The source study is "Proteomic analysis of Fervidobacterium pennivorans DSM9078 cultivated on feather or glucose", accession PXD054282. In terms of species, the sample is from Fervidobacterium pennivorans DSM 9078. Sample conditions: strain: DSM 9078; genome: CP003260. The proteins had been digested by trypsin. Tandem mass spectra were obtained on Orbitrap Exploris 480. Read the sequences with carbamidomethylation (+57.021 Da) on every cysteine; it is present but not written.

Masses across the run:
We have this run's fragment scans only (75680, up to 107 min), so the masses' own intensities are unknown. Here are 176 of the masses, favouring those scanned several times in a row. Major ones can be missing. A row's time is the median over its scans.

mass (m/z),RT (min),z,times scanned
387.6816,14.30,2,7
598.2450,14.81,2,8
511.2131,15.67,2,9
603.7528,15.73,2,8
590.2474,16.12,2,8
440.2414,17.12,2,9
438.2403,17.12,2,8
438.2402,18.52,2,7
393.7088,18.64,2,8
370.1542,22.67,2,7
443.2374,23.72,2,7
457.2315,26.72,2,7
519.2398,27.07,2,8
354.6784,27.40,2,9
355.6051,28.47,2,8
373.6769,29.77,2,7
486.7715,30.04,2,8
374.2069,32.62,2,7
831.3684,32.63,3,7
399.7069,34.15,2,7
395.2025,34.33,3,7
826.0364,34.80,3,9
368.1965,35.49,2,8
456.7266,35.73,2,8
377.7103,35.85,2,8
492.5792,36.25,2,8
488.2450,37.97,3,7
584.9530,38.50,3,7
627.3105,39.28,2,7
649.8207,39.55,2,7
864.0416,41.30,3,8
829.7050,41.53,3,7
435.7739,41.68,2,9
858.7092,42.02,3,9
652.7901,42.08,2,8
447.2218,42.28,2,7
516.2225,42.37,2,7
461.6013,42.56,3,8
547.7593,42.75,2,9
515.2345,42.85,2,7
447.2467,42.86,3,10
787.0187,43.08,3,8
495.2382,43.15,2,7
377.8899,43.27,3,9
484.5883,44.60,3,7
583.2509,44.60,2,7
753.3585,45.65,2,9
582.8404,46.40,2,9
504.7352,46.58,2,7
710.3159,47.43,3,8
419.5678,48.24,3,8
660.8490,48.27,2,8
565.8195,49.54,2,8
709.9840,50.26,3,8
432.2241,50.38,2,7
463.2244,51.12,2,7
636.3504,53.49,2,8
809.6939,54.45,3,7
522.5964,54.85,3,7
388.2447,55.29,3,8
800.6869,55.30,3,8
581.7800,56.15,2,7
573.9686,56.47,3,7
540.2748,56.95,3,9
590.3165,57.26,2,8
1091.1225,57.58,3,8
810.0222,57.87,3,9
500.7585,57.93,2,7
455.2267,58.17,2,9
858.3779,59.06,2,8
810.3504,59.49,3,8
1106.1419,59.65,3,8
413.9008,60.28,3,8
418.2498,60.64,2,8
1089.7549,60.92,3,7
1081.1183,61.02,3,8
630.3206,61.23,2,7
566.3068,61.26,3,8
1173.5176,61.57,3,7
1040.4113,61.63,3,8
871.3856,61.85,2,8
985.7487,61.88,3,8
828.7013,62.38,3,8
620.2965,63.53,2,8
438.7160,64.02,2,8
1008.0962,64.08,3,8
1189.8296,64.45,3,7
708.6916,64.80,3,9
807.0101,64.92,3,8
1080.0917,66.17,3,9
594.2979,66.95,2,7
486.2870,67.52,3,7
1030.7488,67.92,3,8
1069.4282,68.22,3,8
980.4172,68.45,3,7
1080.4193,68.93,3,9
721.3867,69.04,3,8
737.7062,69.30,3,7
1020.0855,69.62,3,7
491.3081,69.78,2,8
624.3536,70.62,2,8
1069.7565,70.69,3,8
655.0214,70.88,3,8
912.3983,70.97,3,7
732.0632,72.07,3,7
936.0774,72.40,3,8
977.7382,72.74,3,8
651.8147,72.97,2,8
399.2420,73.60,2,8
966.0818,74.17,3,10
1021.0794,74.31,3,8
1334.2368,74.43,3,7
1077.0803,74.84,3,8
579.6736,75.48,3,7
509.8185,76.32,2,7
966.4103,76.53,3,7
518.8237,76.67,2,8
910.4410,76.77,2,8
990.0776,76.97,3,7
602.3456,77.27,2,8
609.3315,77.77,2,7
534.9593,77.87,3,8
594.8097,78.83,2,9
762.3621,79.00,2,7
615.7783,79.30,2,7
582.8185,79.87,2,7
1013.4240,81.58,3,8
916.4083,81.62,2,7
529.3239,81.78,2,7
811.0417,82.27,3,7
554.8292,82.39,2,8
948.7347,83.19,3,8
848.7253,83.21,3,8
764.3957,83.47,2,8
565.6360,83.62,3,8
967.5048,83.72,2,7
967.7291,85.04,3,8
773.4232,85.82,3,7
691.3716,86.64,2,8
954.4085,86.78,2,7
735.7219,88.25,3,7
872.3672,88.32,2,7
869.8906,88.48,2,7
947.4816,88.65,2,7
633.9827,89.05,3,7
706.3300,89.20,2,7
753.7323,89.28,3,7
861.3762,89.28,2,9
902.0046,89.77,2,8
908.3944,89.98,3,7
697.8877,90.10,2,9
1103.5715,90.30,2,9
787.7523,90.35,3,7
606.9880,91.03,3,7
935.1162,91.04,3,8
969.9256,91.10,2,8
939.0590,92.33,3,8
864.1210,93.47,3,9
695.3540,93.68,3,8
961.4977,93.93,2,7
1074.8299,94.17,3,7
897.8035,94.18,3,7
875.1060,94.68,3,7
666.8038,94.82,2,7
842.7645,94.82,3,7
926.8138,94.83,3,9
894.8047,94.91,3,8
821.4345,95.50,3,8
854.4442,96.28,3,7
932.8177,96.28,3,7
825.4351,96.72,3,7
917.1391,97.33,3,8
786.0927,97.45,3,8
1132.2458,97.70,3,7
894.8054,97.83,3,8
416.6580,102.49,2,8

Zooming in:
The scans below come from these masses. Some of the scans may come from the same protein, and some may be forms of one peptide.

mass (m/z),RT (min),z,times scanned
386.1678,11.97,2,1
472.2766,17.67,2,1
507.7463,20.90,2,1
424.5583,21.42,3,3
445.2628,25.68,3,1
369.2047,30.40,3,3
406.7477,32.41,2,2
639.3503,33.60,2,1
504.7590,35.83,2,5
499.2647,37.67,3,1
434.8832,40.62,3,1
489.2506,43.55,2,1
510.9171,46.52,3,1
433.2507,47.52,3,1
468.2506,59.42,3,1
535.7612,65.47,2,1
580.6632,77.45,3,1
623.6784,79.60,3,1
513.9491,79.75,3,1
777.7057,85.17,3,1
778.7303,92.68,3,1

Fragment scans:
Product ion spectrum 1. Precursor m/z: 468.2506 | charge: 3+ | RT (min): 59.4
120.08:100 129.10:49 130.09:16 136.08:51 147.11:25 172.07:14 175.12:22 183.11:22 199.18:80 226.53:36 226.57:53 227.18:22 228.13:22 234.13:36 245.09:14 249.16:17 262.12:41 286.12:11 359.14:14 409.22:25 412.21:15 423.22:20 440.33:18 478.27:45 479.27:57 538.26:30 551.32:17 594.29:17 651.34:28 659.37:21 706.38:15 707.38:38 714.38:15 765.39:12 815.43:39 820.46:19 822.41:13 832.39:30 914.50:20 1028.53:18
Best match: LNFNVTYKFEK
Match confidence: very high
Peak identities:
* 147.11 = y1+ +K
* 423.22 = y3+ +FE
* 551.32 = y4+ +K
* 714.38 = y5+ +Y
* 815.43 = y6+ +T
* 914.50 = y7+ +V
* 1028.53 = y8+ +N
* 228.13 = b2+ +LN
* 129.10 = y1-H2O+
* 130.09 = y1-NH3+
* 120.08 = Imm-F
* 136.08 = Imm-Y

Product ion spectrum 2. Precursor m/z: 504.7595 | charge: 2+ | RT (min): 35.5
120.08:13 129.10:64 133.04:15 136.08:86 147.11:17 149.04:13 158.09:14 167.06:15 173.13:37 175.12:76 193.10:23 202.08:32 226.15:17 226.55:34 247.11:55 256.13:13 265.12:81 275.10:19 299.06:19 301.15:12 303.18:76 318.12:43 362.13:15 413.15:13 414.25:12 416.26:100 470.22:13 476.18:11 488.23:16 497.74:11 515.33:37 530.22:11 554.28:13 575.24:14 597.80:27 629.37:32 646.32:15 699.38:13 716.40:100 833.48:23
Best match: EYSNVLGAR
Match confidence: very high
Peak identities:
* 175.12 = y1+ +R
* 303.18 = y3+ +GA
* 416.26 = y4+ +L
* 515.33 = y5+ +V
* 629.37 = y6+ +N
* 716.40 = y7+ +S
* 158.09 = y1-NH3+
* 699.38 = y7-NH3+
* 275.10 = b2-H2O+
* 362.13 = b3-H2O+
* 476.18 = b4-H2O+
* 575.24 = b5-H2O+
* 265.12 = a2+
* 202.08 = int SN
* 301.15 = int SNV
* 136.08 = Imm-Y

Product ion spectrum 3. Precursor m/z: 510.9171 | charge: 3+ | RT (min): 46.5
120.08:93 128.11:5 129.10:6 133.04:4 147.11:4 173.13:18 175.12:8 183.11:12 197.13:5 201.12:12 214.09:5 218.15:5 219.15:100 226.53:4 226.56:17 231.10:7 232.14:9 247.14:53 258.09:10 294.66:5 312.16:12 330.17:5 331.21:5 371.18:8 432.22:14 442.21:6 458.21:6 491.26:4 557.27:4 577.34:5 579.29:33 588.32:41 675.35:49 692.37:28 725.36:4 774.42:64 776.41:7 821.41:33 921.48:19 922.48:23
Best match: IAHECEVDFVGVR
Match confidence: high
Peak identities:
* 175.12 = y1+ +R
* 331.21 = y3+ +GV
* 577.34 = y5+ +FV
* 692.37 = y6+ +D
* 675.35 = y6-NH3+
* 774.42 = y7-NH3+
* 120.08 = Imm-F
* 133.04 = Imm-C(cam)
Probably mixed in: VTELFAEGR [z=2] - b2+ 201.12, y2+ 232.14, b3+ 330.17, y4+ 432.22, y5+ 579.29, y7+ 821.41

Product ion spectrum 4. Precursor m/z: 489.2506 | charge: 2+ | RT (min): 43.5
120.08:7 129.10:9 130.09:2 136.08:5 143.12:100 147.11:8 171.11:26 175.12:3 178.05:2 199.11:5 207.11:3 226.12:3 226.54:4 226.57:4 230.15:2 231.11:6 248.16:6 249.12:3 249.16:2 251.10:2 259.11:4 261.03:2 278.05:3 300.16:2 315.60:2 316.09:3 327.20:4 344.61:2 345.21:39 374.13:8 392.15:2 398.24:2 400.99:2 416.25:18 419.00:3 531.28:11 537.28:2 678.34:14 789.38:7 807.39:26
Best match: GIEFDAPTK
Match confidence: very high
Peak identities:
* 147.11 = y1+ +K
* 248.16 = y2+ +T
* 345.21 = y3+ +P
* 416.25 = y4+ +A
* 531.28 = y5+ +D
* 678.34 = y6+ +F
* 807.39 = y7+ +E
* 171.11 = b2+ +GI
* 300.16 = b3+ +E
* 129.10 = y1-H2O+
* 130.09 = y1-NH3+
* 230.15 = y2-H2O+
* 327.20 = y3-H2O+
* 398.24 = y4-H2O+
* 789.38 = y7-H2O+
* 143.12 = a2+
* 199.11 = int PT
* 374.13 = int EFD-H2O
* 392.15 = int EFD
* 120.08 = Imm-F

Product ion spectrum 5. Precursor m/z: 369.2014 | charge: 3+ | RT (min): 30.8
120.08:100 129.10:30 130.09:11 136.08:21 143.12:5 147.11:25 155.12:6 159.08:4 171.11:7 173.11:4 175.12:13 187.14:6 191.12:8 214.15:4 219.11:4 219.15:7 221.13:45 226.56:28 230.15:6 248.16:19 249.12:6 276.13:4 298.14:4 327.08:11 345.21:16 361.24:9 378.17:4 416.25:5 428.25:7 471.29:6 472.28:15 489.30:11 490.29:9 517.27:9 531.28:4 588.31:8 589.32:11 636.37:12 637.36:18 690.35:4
Relative to scan 4, this peptide measures about 128.10 Da heavier. Recurring here: that scan's y1+, y2+, y3+, y4+ and y5+. Moved by the same mass: scan 4's b3+ to 428.25 (b4+ here).
Best match: KGIEFDAPTK
Match confidence: very high
Peak identities:
* 147.11 = y1+ +K
* 248.16 = y2+ +T
* 345.21 = y3+ +P
* 173.11 = y3++
* 416.25 = y4+ +A
* 531.28 = y5+ +D
* 428.25 = b4+
* 690.35 = b6+ +FD
* 129.10 = y1-H2O+
* 130.09 = y1-NH3+
* 230.15 = y2-H2O+
* 120.08 = Imm-F

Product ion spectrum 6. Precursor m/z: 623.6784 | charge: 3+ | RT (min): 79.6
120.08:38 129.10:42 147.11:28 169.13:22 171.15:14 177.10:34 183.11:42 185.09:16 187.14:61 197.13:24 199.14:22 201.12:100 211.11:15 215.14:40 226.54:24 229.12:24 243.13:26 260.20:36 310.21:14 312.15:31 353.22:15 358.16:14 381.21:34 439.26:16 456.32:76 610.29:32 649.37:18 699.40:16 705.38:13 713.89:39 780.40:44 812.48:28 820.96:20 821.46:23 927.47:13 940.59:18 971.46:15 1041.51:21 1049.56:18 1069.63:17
Best match: EVTLEDIEKIQDPVLK
Match confidence: very high
Peak identities:
* 147.11 = y1+ +K
* 260.20 = y2+ +L
* 456.32 = y4+ +PV
* 699.40 = y6+ +QD
* 812.48 = y7+ +I
* 940.59 = y8+ +K
* 1069.63 = y9+ +E
* 649.37 = y11++ +DI
* 713.89 = y12++ +E
* 820.96 = y14++ +TL
* 229.12 = b2+ +EV
* 129.10 = y1-H2O+
* 705.38 = y12-NH3++
* 211.11 = b2-H2O+
* 312.15 = b3-H2O+
* 201.12 = a2+
* 169.13 = int PV-CO
* 187.14 = int TL-CO
* 197.13 = int PV
* 215.14 = int TL
* 243.13 = int LE
* 310.21 = int PVL
* 358.16 = int LED
* 821.46 = y14++ iso1

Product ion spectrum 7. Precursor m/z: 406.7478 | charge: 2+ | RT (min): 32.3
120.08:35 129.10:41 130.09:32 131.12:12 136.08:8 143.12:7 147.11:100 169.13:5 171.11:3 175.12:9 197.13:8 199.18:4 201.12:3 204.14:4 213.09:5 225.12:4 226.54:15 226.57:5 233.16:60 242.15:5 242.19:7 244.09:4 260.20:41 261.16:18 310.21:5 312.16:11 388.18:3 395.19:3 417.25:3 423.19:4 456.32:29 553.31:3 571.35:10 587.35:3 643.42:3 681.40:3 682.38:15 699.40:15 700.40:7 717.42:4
Against scan 6, the neutral mass is about 1056.53 Da lighter. Shared peaks include that scan's y1+, y2+, y4+ and y6+.
Best match: IQDPVLK
Match confidence: very high
Peak identities:
* 147.11 = y1+ +K
* 260.20 = y2+ +L
* 456.32 = y4+ +PV
* 571.35 = y5+ +D
* 699.40 = y6+ +Q
* 242.15 = b2+ +IQ
* 129.10 = y1-H2O+
* 130.09 = y1-NH3+
* 242.19 = y2-H2O+
* 681.40 = y6-H2O+
* 682.38 = y6-NH3+
* 225.12 = b2-NH3+
* 169.13 = int PV-CO
* 197.13 = int PV
* 213.09 = int DP
* 244.09 = int QD
* 310.21 = int PVL
* 312.16 = int DPV

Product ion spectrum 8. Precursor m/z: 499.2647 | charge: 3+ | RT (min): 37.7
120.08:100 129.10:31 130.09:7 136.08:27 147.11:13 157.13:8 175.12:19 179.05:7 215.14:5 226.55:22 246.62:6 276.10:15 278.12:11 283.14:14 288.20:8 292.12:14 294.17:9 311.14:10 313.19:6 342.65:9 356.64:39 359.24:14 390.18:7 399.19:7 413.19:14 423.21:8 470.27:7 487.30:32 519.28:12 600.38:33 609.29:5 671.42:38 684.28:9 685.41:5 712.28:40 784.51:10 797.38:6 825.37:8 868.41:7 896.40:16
Best match: RHECELALQALR
Match confidence: very high
Peak identities:
* 175.12 = y1+ +R
* 288.20 = y2+ +L
* 359.24 = y3+ +A
* 487.30 = y4+ +Q
* 600.38 = y5+ +L
* 671.42 = y6+ +A
* 784.51 = y7+ +L
* 294.17 = b2+ +RH
* 423.21 = b3+ +E
* 292.12 = b4++ +C
* 712.28 = b5+ +E
* 356.64 = b5++
* 825.37 = b6+ +L
* 413.19 = b6++
* 896.40 = b7+ +A
* 470.27 = y4-NH3+
* 868.41 = a7+
* 313.19 = int ALQ

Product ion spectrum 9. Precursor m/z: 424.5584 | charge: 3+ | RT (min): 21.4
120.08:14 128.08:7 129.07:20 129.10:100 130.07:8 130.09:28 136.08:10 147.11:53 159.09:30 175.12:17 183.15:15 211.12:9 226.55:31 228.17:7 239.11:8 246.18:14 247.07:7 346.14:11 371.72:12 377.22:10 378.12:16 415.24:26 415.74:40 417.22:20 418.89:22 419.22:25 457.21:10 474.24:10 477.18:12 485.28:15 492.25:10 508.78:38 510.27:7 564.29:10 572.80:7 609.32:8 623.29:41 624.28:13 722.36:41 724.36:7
Best match: QQWSTRPNVR
Match confidence: high
Peak identities:
* 175.12 = y1+ +R
* 485.28 = y4+ +PNV
* 371.72 = y6++ +TR
* 415.24 = y7++ +S
* 239.11 = b2-H2O+
* 418.89 = precursor-NH3+++
* 159.09 = Imm-W
* 419.22 = precursor-NH3+++ iso1

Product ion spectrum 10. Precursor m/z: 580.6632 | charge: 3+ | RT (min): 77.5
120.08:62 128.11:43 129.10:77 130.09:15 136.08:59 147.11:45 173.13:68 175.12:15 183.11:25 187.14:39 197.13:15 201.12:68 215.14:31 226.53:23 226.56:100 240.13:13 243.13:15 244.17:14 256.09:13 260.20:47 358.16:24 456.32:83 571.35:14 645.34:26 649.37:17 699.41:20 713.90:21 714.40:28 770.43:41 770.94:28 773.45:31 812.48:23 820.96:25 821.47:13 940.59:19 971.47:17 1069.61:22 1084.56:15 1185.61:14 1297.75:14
Compared with scan 6, the neutral mass is about 129.05 Da lighter. Shared peaks include scan 6's y4+, y6+, y7+, y8+, y9+, y11++, y12++ and y14++.
Best match: VTLEDIEKIQDPVLK
Match confidence: very high
Peak identities:
* 147.11 = y1+ +K
* 260.20 = y2+ +L
* 456.32 = y4+ +PV
* 571.35 = y5+ +D
* 699.41 = y6+ +Q
* 812.48 = y7+ +I
* 940.59 = y8+ +K
* 1069.61 = y9+ +E
* 1297.75 = y11+ +DI
* 649.37 = y11++
* 713.90 = y12++ +E
* 770.43 = y13++ +L
* 820.96 = y14++ +T
* 201.12 = b2+ +VT
* 129.10 = y1-H2O+
* 130.09 = y1-NH3+
* 183.11 = b2-H2O+
* 173.13 = a2+
* 187.14 = int TL-CO
* 197.13 = int PV
* 215.14 = int TL
* 243.13 = int LE
* 358.16 = int LED
* 714.40 = y12++ iso1

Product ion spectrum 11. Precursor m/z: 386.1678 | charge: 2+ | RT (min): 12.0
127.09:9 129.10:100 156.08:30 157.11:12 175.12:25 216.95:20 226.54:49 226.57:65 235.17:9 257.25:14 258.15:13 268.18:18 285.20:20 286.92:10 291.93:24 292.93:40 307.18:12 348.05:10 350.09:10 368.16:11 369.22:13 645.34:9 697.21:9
Best match: none found

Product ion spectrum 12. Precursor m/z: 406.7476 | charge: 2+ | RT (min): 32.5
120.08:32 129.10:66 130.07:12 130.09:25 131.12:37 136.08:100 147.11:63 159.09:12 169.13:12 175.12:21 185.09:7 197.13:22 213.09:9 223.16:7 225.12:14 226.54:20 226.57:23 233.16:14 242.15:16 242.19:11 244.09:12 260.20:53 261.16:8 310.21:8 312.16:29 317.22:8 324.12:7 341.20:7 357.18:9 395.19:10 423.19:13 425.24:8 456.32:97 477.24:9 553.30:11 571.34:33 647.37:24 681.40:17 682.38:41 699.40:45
Same precursor as scan 7 and at about the same time. Recurring here: that scan's b2+, y1+, y2+, y4+, y5+ and y6+.
Best match: IQDPVLK
Match confidence: very high
Peak identities:
* 147.11 = y1+ +K
* 260.20 = y2+ +L
* 456.32 = y4+ +PV
* 571.34 = y5+ +D
* 699.40 = y6+ +Q
* 242.15 = b2+ +IQ
* 357.18 = b3+ +D
* 553.30 = b5+ +PV
* 129.10 = y1-H2O+
* 130.09 = y1-NH3+
* 242.19 = y2-H2O+
* 681.40 = y6-H2O+
* 682.38 = y6-NH3+
* 341.20 = y6-H2O++
* 225.12 = b2-NH3+
* 169.13 = int PV-CO
* 185.09 = int DP-CO
* 197.13 = int PV
* 213.09 = int DP
* 244.09 = int QD
* 310.21 = int PVL
* 312.16 = int DPV
* 425.24 = int DPVL

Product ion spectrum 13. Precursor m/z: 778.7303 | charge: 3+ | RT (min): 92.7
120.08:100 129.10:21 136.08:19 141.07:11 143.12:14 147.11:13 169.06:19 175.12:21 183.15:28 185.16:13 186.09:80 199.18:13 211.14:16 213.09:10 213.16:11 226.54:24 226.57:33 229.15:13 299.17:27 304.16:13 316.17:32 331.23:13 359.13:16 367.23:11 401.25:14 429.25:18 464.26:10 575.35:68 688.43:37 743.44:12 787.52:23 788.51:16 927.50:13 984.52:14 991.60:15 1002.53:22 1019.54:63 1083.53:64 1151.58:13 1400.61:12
Best match: ANLIGEHTDYNDGFVLPFAIK
Match confidence: high
Peak identities:
* 147.11 = y1+ +K
* 331.23 = y3+ +AI
* 575.35 = y5+ +PF
* 688.43 = y6+ +L
* 991.60 = y9+ +GFV
* 186.09 = b2+ +AN
* 299.17 = b3+ +L
* 1400.61 = b13+
* 129.10 = y1-H2O+
* 169.06 = b2-NH3+
* 183.15 = int LP-CO
* 185.16 = int VL-CO
* 211.14 = int LP
* 213.16 = int VL
* 304.16 = int GFV
* 316.17 = int PFA
* 429.25 = int LPFA
* 120.08 = Imm-F
* 136.08 = Imm-Y

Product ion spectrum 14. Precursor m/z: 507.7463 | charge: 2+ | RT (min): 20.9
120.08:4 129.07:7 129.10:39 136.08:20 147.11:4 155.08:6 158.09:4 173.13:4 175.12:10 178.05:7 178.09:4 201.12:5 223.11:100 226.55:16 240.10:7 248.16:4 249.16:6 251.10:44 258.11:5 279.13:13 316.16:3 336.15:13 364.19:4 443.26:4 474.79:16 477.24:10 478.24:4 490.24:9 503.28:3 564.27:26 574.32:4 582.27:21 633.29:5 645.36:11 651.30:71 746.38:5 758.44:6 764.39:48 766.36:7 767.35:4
Best match: SYLSSGSTGR
Match confidence: very high
Peak identities:
* 175.12 = y1+ +R
* 477.24 = y5+
* 564.27 = y6+ +S
* 651.30 = y7+ +S
* 764.39 = y8+ +L
* 251.10 = b2+ +SY
* 364.19 = b3+ +L
* 158.09 = y1-NH3+
* 316.16 = y3-NH3+
* 633.29 = y7-H2O+
* 746.38 = y8-H2O+
* 223.11 = a2+
* 173.13 = int LS-CO
* 201.12 = int LS
* 136.08 = Imm-Y

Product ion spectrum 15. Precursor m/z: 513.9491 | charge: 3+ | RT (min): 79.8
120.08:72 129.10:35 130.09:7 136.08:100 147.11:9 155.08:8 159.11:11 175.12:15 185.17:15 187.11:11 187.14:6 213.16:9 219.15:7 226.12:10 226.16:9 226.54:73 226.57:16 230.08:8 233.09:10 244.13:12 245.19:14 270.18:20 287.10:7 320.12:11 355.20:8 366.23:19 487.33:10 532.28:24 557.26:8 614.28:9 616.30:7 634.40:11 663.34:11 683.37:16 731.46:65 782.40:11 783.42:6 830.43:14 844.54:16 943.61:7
Best match: YNDGFVLPFAIKR
Match confidence: very high
Peak identities:
* 175.12 = y1+ +R
* 487.33 = y4+ +AIK
* 634.40 = y5+ +F
* 731.46 = y6+ +P
* 366.23 = y6++
* 844.54 = y7+ +L
* 943.61 = y8+ +V
* 683.37 = b12++
* 185.17 = int VL-CO
* 213.16 = int VL
* 230.08 = int ND
* 287.10 = int NDG
* 320.12 = int DGF
* 120.08 = Imm-F
* 136.08 = Imm-Y

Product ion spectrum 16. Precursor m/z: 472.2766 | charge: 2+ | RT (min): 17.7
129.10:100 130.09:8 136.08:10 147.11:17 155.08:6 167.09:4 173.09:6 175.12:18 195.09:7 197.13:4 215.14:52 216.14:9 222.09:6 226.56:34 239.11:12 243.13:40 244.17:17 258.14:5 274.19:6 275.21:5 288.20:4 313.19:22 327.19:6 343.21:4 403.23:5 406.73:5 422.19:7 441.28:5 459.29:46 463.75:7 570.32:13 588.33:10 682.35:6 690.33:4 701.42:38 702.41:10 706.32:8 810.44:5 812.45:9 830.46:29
Best match: IEIEPSKK
Match confidence: very high
Peak identities:
* 147.11 = y1+ +K
* 275.21 = y2+ +K
* 459.29 = y4+ +PS
* 588.33 = y5+ +E
* 701.42 = y6+ +I
* 830.46 = y7+ +E
* 243.13 = b2+ +IE
* 129.10 = y1-H2O+
* 130.09 = y1-NH3+
* 441.28 = y4-H2O+
* 570.32 = y5-H2O+
* 812.45 = y7-H2O+
* 406.73 = y7-H2O++
* 215.14 = a2+
* 313.19 = int PSK

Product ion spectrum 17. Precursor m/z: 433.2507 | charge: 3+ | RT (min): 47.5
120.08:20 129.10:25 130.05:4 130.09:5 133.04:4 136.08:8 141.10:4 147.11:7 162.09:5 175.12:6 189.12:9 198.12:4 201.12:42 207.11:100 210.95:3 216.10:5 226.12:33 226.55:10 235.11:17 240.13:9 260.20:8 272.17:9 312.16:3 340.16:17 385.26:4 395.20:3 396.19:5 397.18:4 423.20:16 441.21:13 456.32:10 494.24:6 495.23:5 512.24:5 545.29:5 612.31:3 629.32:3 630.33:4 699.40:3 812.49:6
Against scan 10, the neutral mass is about 442.24 Da lighter. Shared peaks include that scan's y1+, y2+, y4+, y6+ and y7+.
Best match: DIEKIQDPVLK
Match confidence: high
Peak identities:
* 147.11 = y1+ +K
* 260.20 = y2+ +L
* 456.32 = y4+ +PV
* 699.40 = y6+ +QD
* 812.49 = y7+ +I
* 129.10 = y1-H2O+
* 130.09 = y1-NH3+
* 201.12 = a2+

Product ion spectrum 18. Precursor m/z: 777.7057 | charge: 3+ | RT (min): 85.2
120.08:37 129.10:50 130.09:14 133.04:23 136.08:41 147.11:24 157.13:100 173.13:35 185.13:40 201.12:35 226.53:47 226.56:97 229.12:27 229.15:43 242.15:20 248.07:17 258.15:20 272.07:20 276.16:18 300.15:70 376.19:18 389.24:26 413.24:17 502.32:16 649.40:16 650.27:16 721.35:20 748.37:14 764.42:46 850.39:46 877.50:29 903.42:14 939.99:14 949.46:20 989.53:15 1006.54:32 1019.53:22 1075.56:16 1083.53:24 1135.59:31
Best match: SLKDNYEVSCEEIDFLIEK
Match confidence: very high
Peak identities:
* 147.11 = y1+ +K
* 276.16 = y2+ +E
* 389.24 = y3+ +I
* 502.32 = y4+ +L
* 649.40 = y5+ +F
* 764.42 = y6+ +D
* 877.50 = y7+ +I
* 1006.54 = y8+ +E
* 1135.59 = y9+ +E
* 201.12 = b2+ +SL
* 721.35 = b6+
* 850.39 = b7+ +E
* 949.46 = b8+ +V
* 129.10 = y1-H2O+
* 130.09 = y1-NH3+
* 258.15 = y2-H2O+
* 989.53 = y8-NH3+
* 173.13 = a2+
* 229.12 = int EV
* 248.07 = int SC
* 376.19 = int IDF
* 120.08 = Imm-F
* 133.04 = Imm-C(cam)
* 136.08 = Imm-Y

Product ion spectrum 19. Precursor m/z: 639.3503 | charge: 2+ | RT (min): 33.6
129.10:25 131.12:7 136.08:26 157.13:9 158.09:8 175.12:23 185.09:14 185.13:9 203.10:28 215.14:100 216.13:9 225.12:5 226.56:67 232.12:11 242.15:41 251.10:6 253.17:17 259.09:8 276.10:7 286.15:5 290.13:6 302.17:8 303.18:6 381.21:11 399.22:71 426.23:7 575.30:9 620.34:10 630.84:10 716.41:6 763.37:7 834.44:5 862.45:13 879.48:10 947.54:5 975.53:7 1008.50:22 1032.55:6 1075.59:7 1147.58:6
Against scan 2, the neutral mass is about 269.18 Da heavier. Recurring here: that scan's y1+, y3+ and y7+.
Best match: LREYSNVLGAR
Match confidence: very high
Peak identities:
* 175.12 = y1+ +R
* 303.18 = y3+ +GA
* 716.41 = y7+
* 879.48 = y8+ +Y
* 1008.50 = y9+ +E
* 763.37 = b6+
* 862.45 = b7+ +V
* 975.53 = b8+ +L
* 1032.55 = b9+ +G
* 158.09 = y1-NH3+
* 286.15 = y3-NH3+
* 1147.58 = y10-NH3+
* 253.17 = b2-NH3+
* 947.54 = a8+
* 630.84 = precursor-NH3++
* 242.15 = int LGA
* 136.08 = Imm-Y

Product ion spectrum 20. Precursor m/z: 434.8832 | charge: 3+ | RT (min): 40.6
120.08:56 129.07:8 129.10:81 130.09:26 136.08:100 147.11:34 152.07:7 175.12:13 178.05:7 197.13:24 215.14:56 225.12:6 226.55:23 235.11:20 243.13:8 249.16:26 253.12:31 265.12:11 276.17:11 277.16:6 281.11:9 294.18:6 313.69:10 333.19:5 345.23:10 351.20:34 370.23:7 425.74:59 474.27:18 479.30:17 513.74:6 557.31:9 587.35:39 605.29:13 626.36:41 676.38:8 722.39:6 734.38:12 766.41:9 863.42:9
Best match: YLYESHYSLK
Match confidence: high
Peak identities:
* 147.11 = y1+ +K
* 734.38 = y6+
* 863.42 = y7+ +E
* 513.74 = y8++ +Y
* 277.16 = b2+ +YL
* 129.10 = y1-H2O+
* 130.09 = y1-NH3+
* 249.16 = a2+
* 136.08 = Imm-Y

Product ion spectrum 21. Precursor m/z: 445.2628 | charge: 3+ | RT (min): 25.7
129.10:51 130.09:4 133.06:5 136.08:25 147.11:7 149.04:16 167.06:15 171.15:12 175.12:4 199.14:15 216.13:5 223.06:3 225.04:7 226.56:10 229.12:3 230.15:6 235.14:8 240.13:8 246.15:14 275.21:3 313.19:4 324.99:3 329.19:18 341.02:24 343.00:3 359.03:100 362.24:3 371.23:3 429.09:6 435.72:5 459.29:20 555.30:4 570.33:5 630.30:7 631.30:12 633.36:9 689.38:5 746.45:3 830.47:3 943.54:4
Compared with scan 16, the neutral mass is about 390.23 Da heavier. Shared peaks include that scan's y1+, y2+, y4+ and y7+. Moved by the same mass: that scan's b2+ to 633.36 (b5+ here).
Best match: YVKIEIEPSKK
Match confidence: very high
Peak identities:
* 147.11 = y1+ +K
* 275.21 = y2+ +K
* 362.24 = y3+ +S
* 459.29 = y4+ +P
* 230.15 = y4++
* 830.47 = y7+ +EIE
* 633.36 = b5+
* 746.45 = b6+ +I
* 129.10 = y1-H2O+
* 130.09 = y1-NH3+
* 570.33 = y5-H2O+
* 235.14 = a2+
* 313.19 = int PSK
* 371.23 = int KIE
* 136.08 = Imm-Y

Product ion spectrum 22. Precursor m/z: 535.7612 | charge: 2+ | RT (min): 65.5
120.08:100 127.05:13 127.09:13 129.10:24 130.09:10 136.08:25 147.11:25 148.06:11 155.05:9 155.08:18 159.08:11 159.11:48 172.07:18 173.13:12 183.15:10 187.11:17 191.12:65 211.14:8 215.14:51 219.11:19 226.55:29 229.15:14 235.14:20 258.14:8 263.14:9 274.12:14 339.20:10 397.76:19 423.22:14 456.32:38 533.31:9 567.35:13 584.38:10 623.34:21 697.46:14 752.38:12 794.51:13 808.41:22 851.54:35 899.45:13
Best match: GNFESIFEK
Match confidence: very high
Peak identities:
* 147.11 = y1+ +K
* 423.22 = y3+ +FE
* 623.34 = y5+ +SI
* 752.38 = y6+ +E
* 899.45 = y7+ +F
* 172.07 = b2+ +GN
* 129.10 = y1-H2O+
* 130.09 = y1-NH3+
* 258.14 = y2-H2O+
* 155.05 = b2-NH3+
* 120.08 = Imm-F
Probably mixed in: AFGPIQPLVK [z=2] - b2+ 219.11, y4+ 456.32, y5+ 584.38, y6+ 697.46, y7+ 794.51, y8+ 851.54

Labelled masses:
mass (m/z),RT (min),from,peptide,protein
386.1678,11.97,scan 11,unlabelled,-
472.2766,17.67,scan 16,IEIEPSKK,Galactokinase (H9UBR7)
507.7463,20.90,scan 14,SYLSSGSTGR,"Glycine/D-amino acid oxidase, deaminating (H9UBU2)"
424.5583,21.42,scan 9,QQWSTRPNVR,"Glycine/D-amino acid oxidase, deaminating (H9UBU2)"
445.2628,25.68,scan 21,YVKIEIEPSKK,Galactokinase (H9UBR7)
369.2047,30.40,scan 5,KGIEFDAPTK,Galactokinase (H9UBR7)
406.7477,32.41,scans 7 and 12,IQDPVLK,Galactokinase (H9UBR7)
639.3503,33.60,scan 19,LREYSNVLGAR,Galactokinase (H9UBR7)
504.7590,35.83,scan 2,EYSNVLGAR,Galactokinase (H9UBR7)
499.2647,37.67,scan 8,RHECELALQALR,Galactokinase (H9UBR7)
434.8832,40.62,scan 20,YLYESHYSLK,Galactokinase (H9UBR7)
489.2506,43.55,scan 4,GIEFDAPTK,Galactokinase (H9UBR7)
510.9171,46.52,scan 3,IAHECEVDFVGVR,Galactokinase (H9UBR7)
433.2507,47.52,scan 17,DIEKIQDPVLK,Galactokinase (H9UBR7)
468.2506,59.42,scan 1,LNFNVTYKFEK,"Glycine/D-amino acid oxidase, deaminating (H9UBU2)"
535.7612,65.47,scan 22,GNFESIFEK,Galactokinase (H9UBR7)
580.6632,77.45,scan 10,VTLEDIEKIQDPVLK,Galactokinase (H9UBR7)
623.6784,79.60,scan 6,EVTLEDIEKIQDPVLK,Galactokinase (H9UBR7)
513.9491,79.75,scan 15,YNDGFVLPFAIKR,Galactokinase (H9UBR7)
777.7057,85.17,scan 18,SLKDNYEVSCEEIDFLIEK,Galactokinase (H9UBR7)
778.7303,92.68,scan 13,ANLIGEHTDYNDGFVLPFAIK,Galactokinase (H9UBR7)

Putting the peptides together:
- Scans 1, 9 and 14: 3 peptides of Glycine/D-amino acid oxidase, deaminating (Ferpe_0871, H9UBU2). These scans cover residues 39-48, 55-64 and 273-283 of its 383 residues.
- Scans 2, 3, 4, 5, 6, 7, 8, 10, 12, 13, 15, 16, 17, 18, 19, 20, 21 and 22: 17 peptides of Galactokinase (Ferpe_0844, H9UBR7). These scans cover residues 14-46, 56-65, 134-146, 205-216, 222-237, 268-304 and 320-328 of its 356 residues.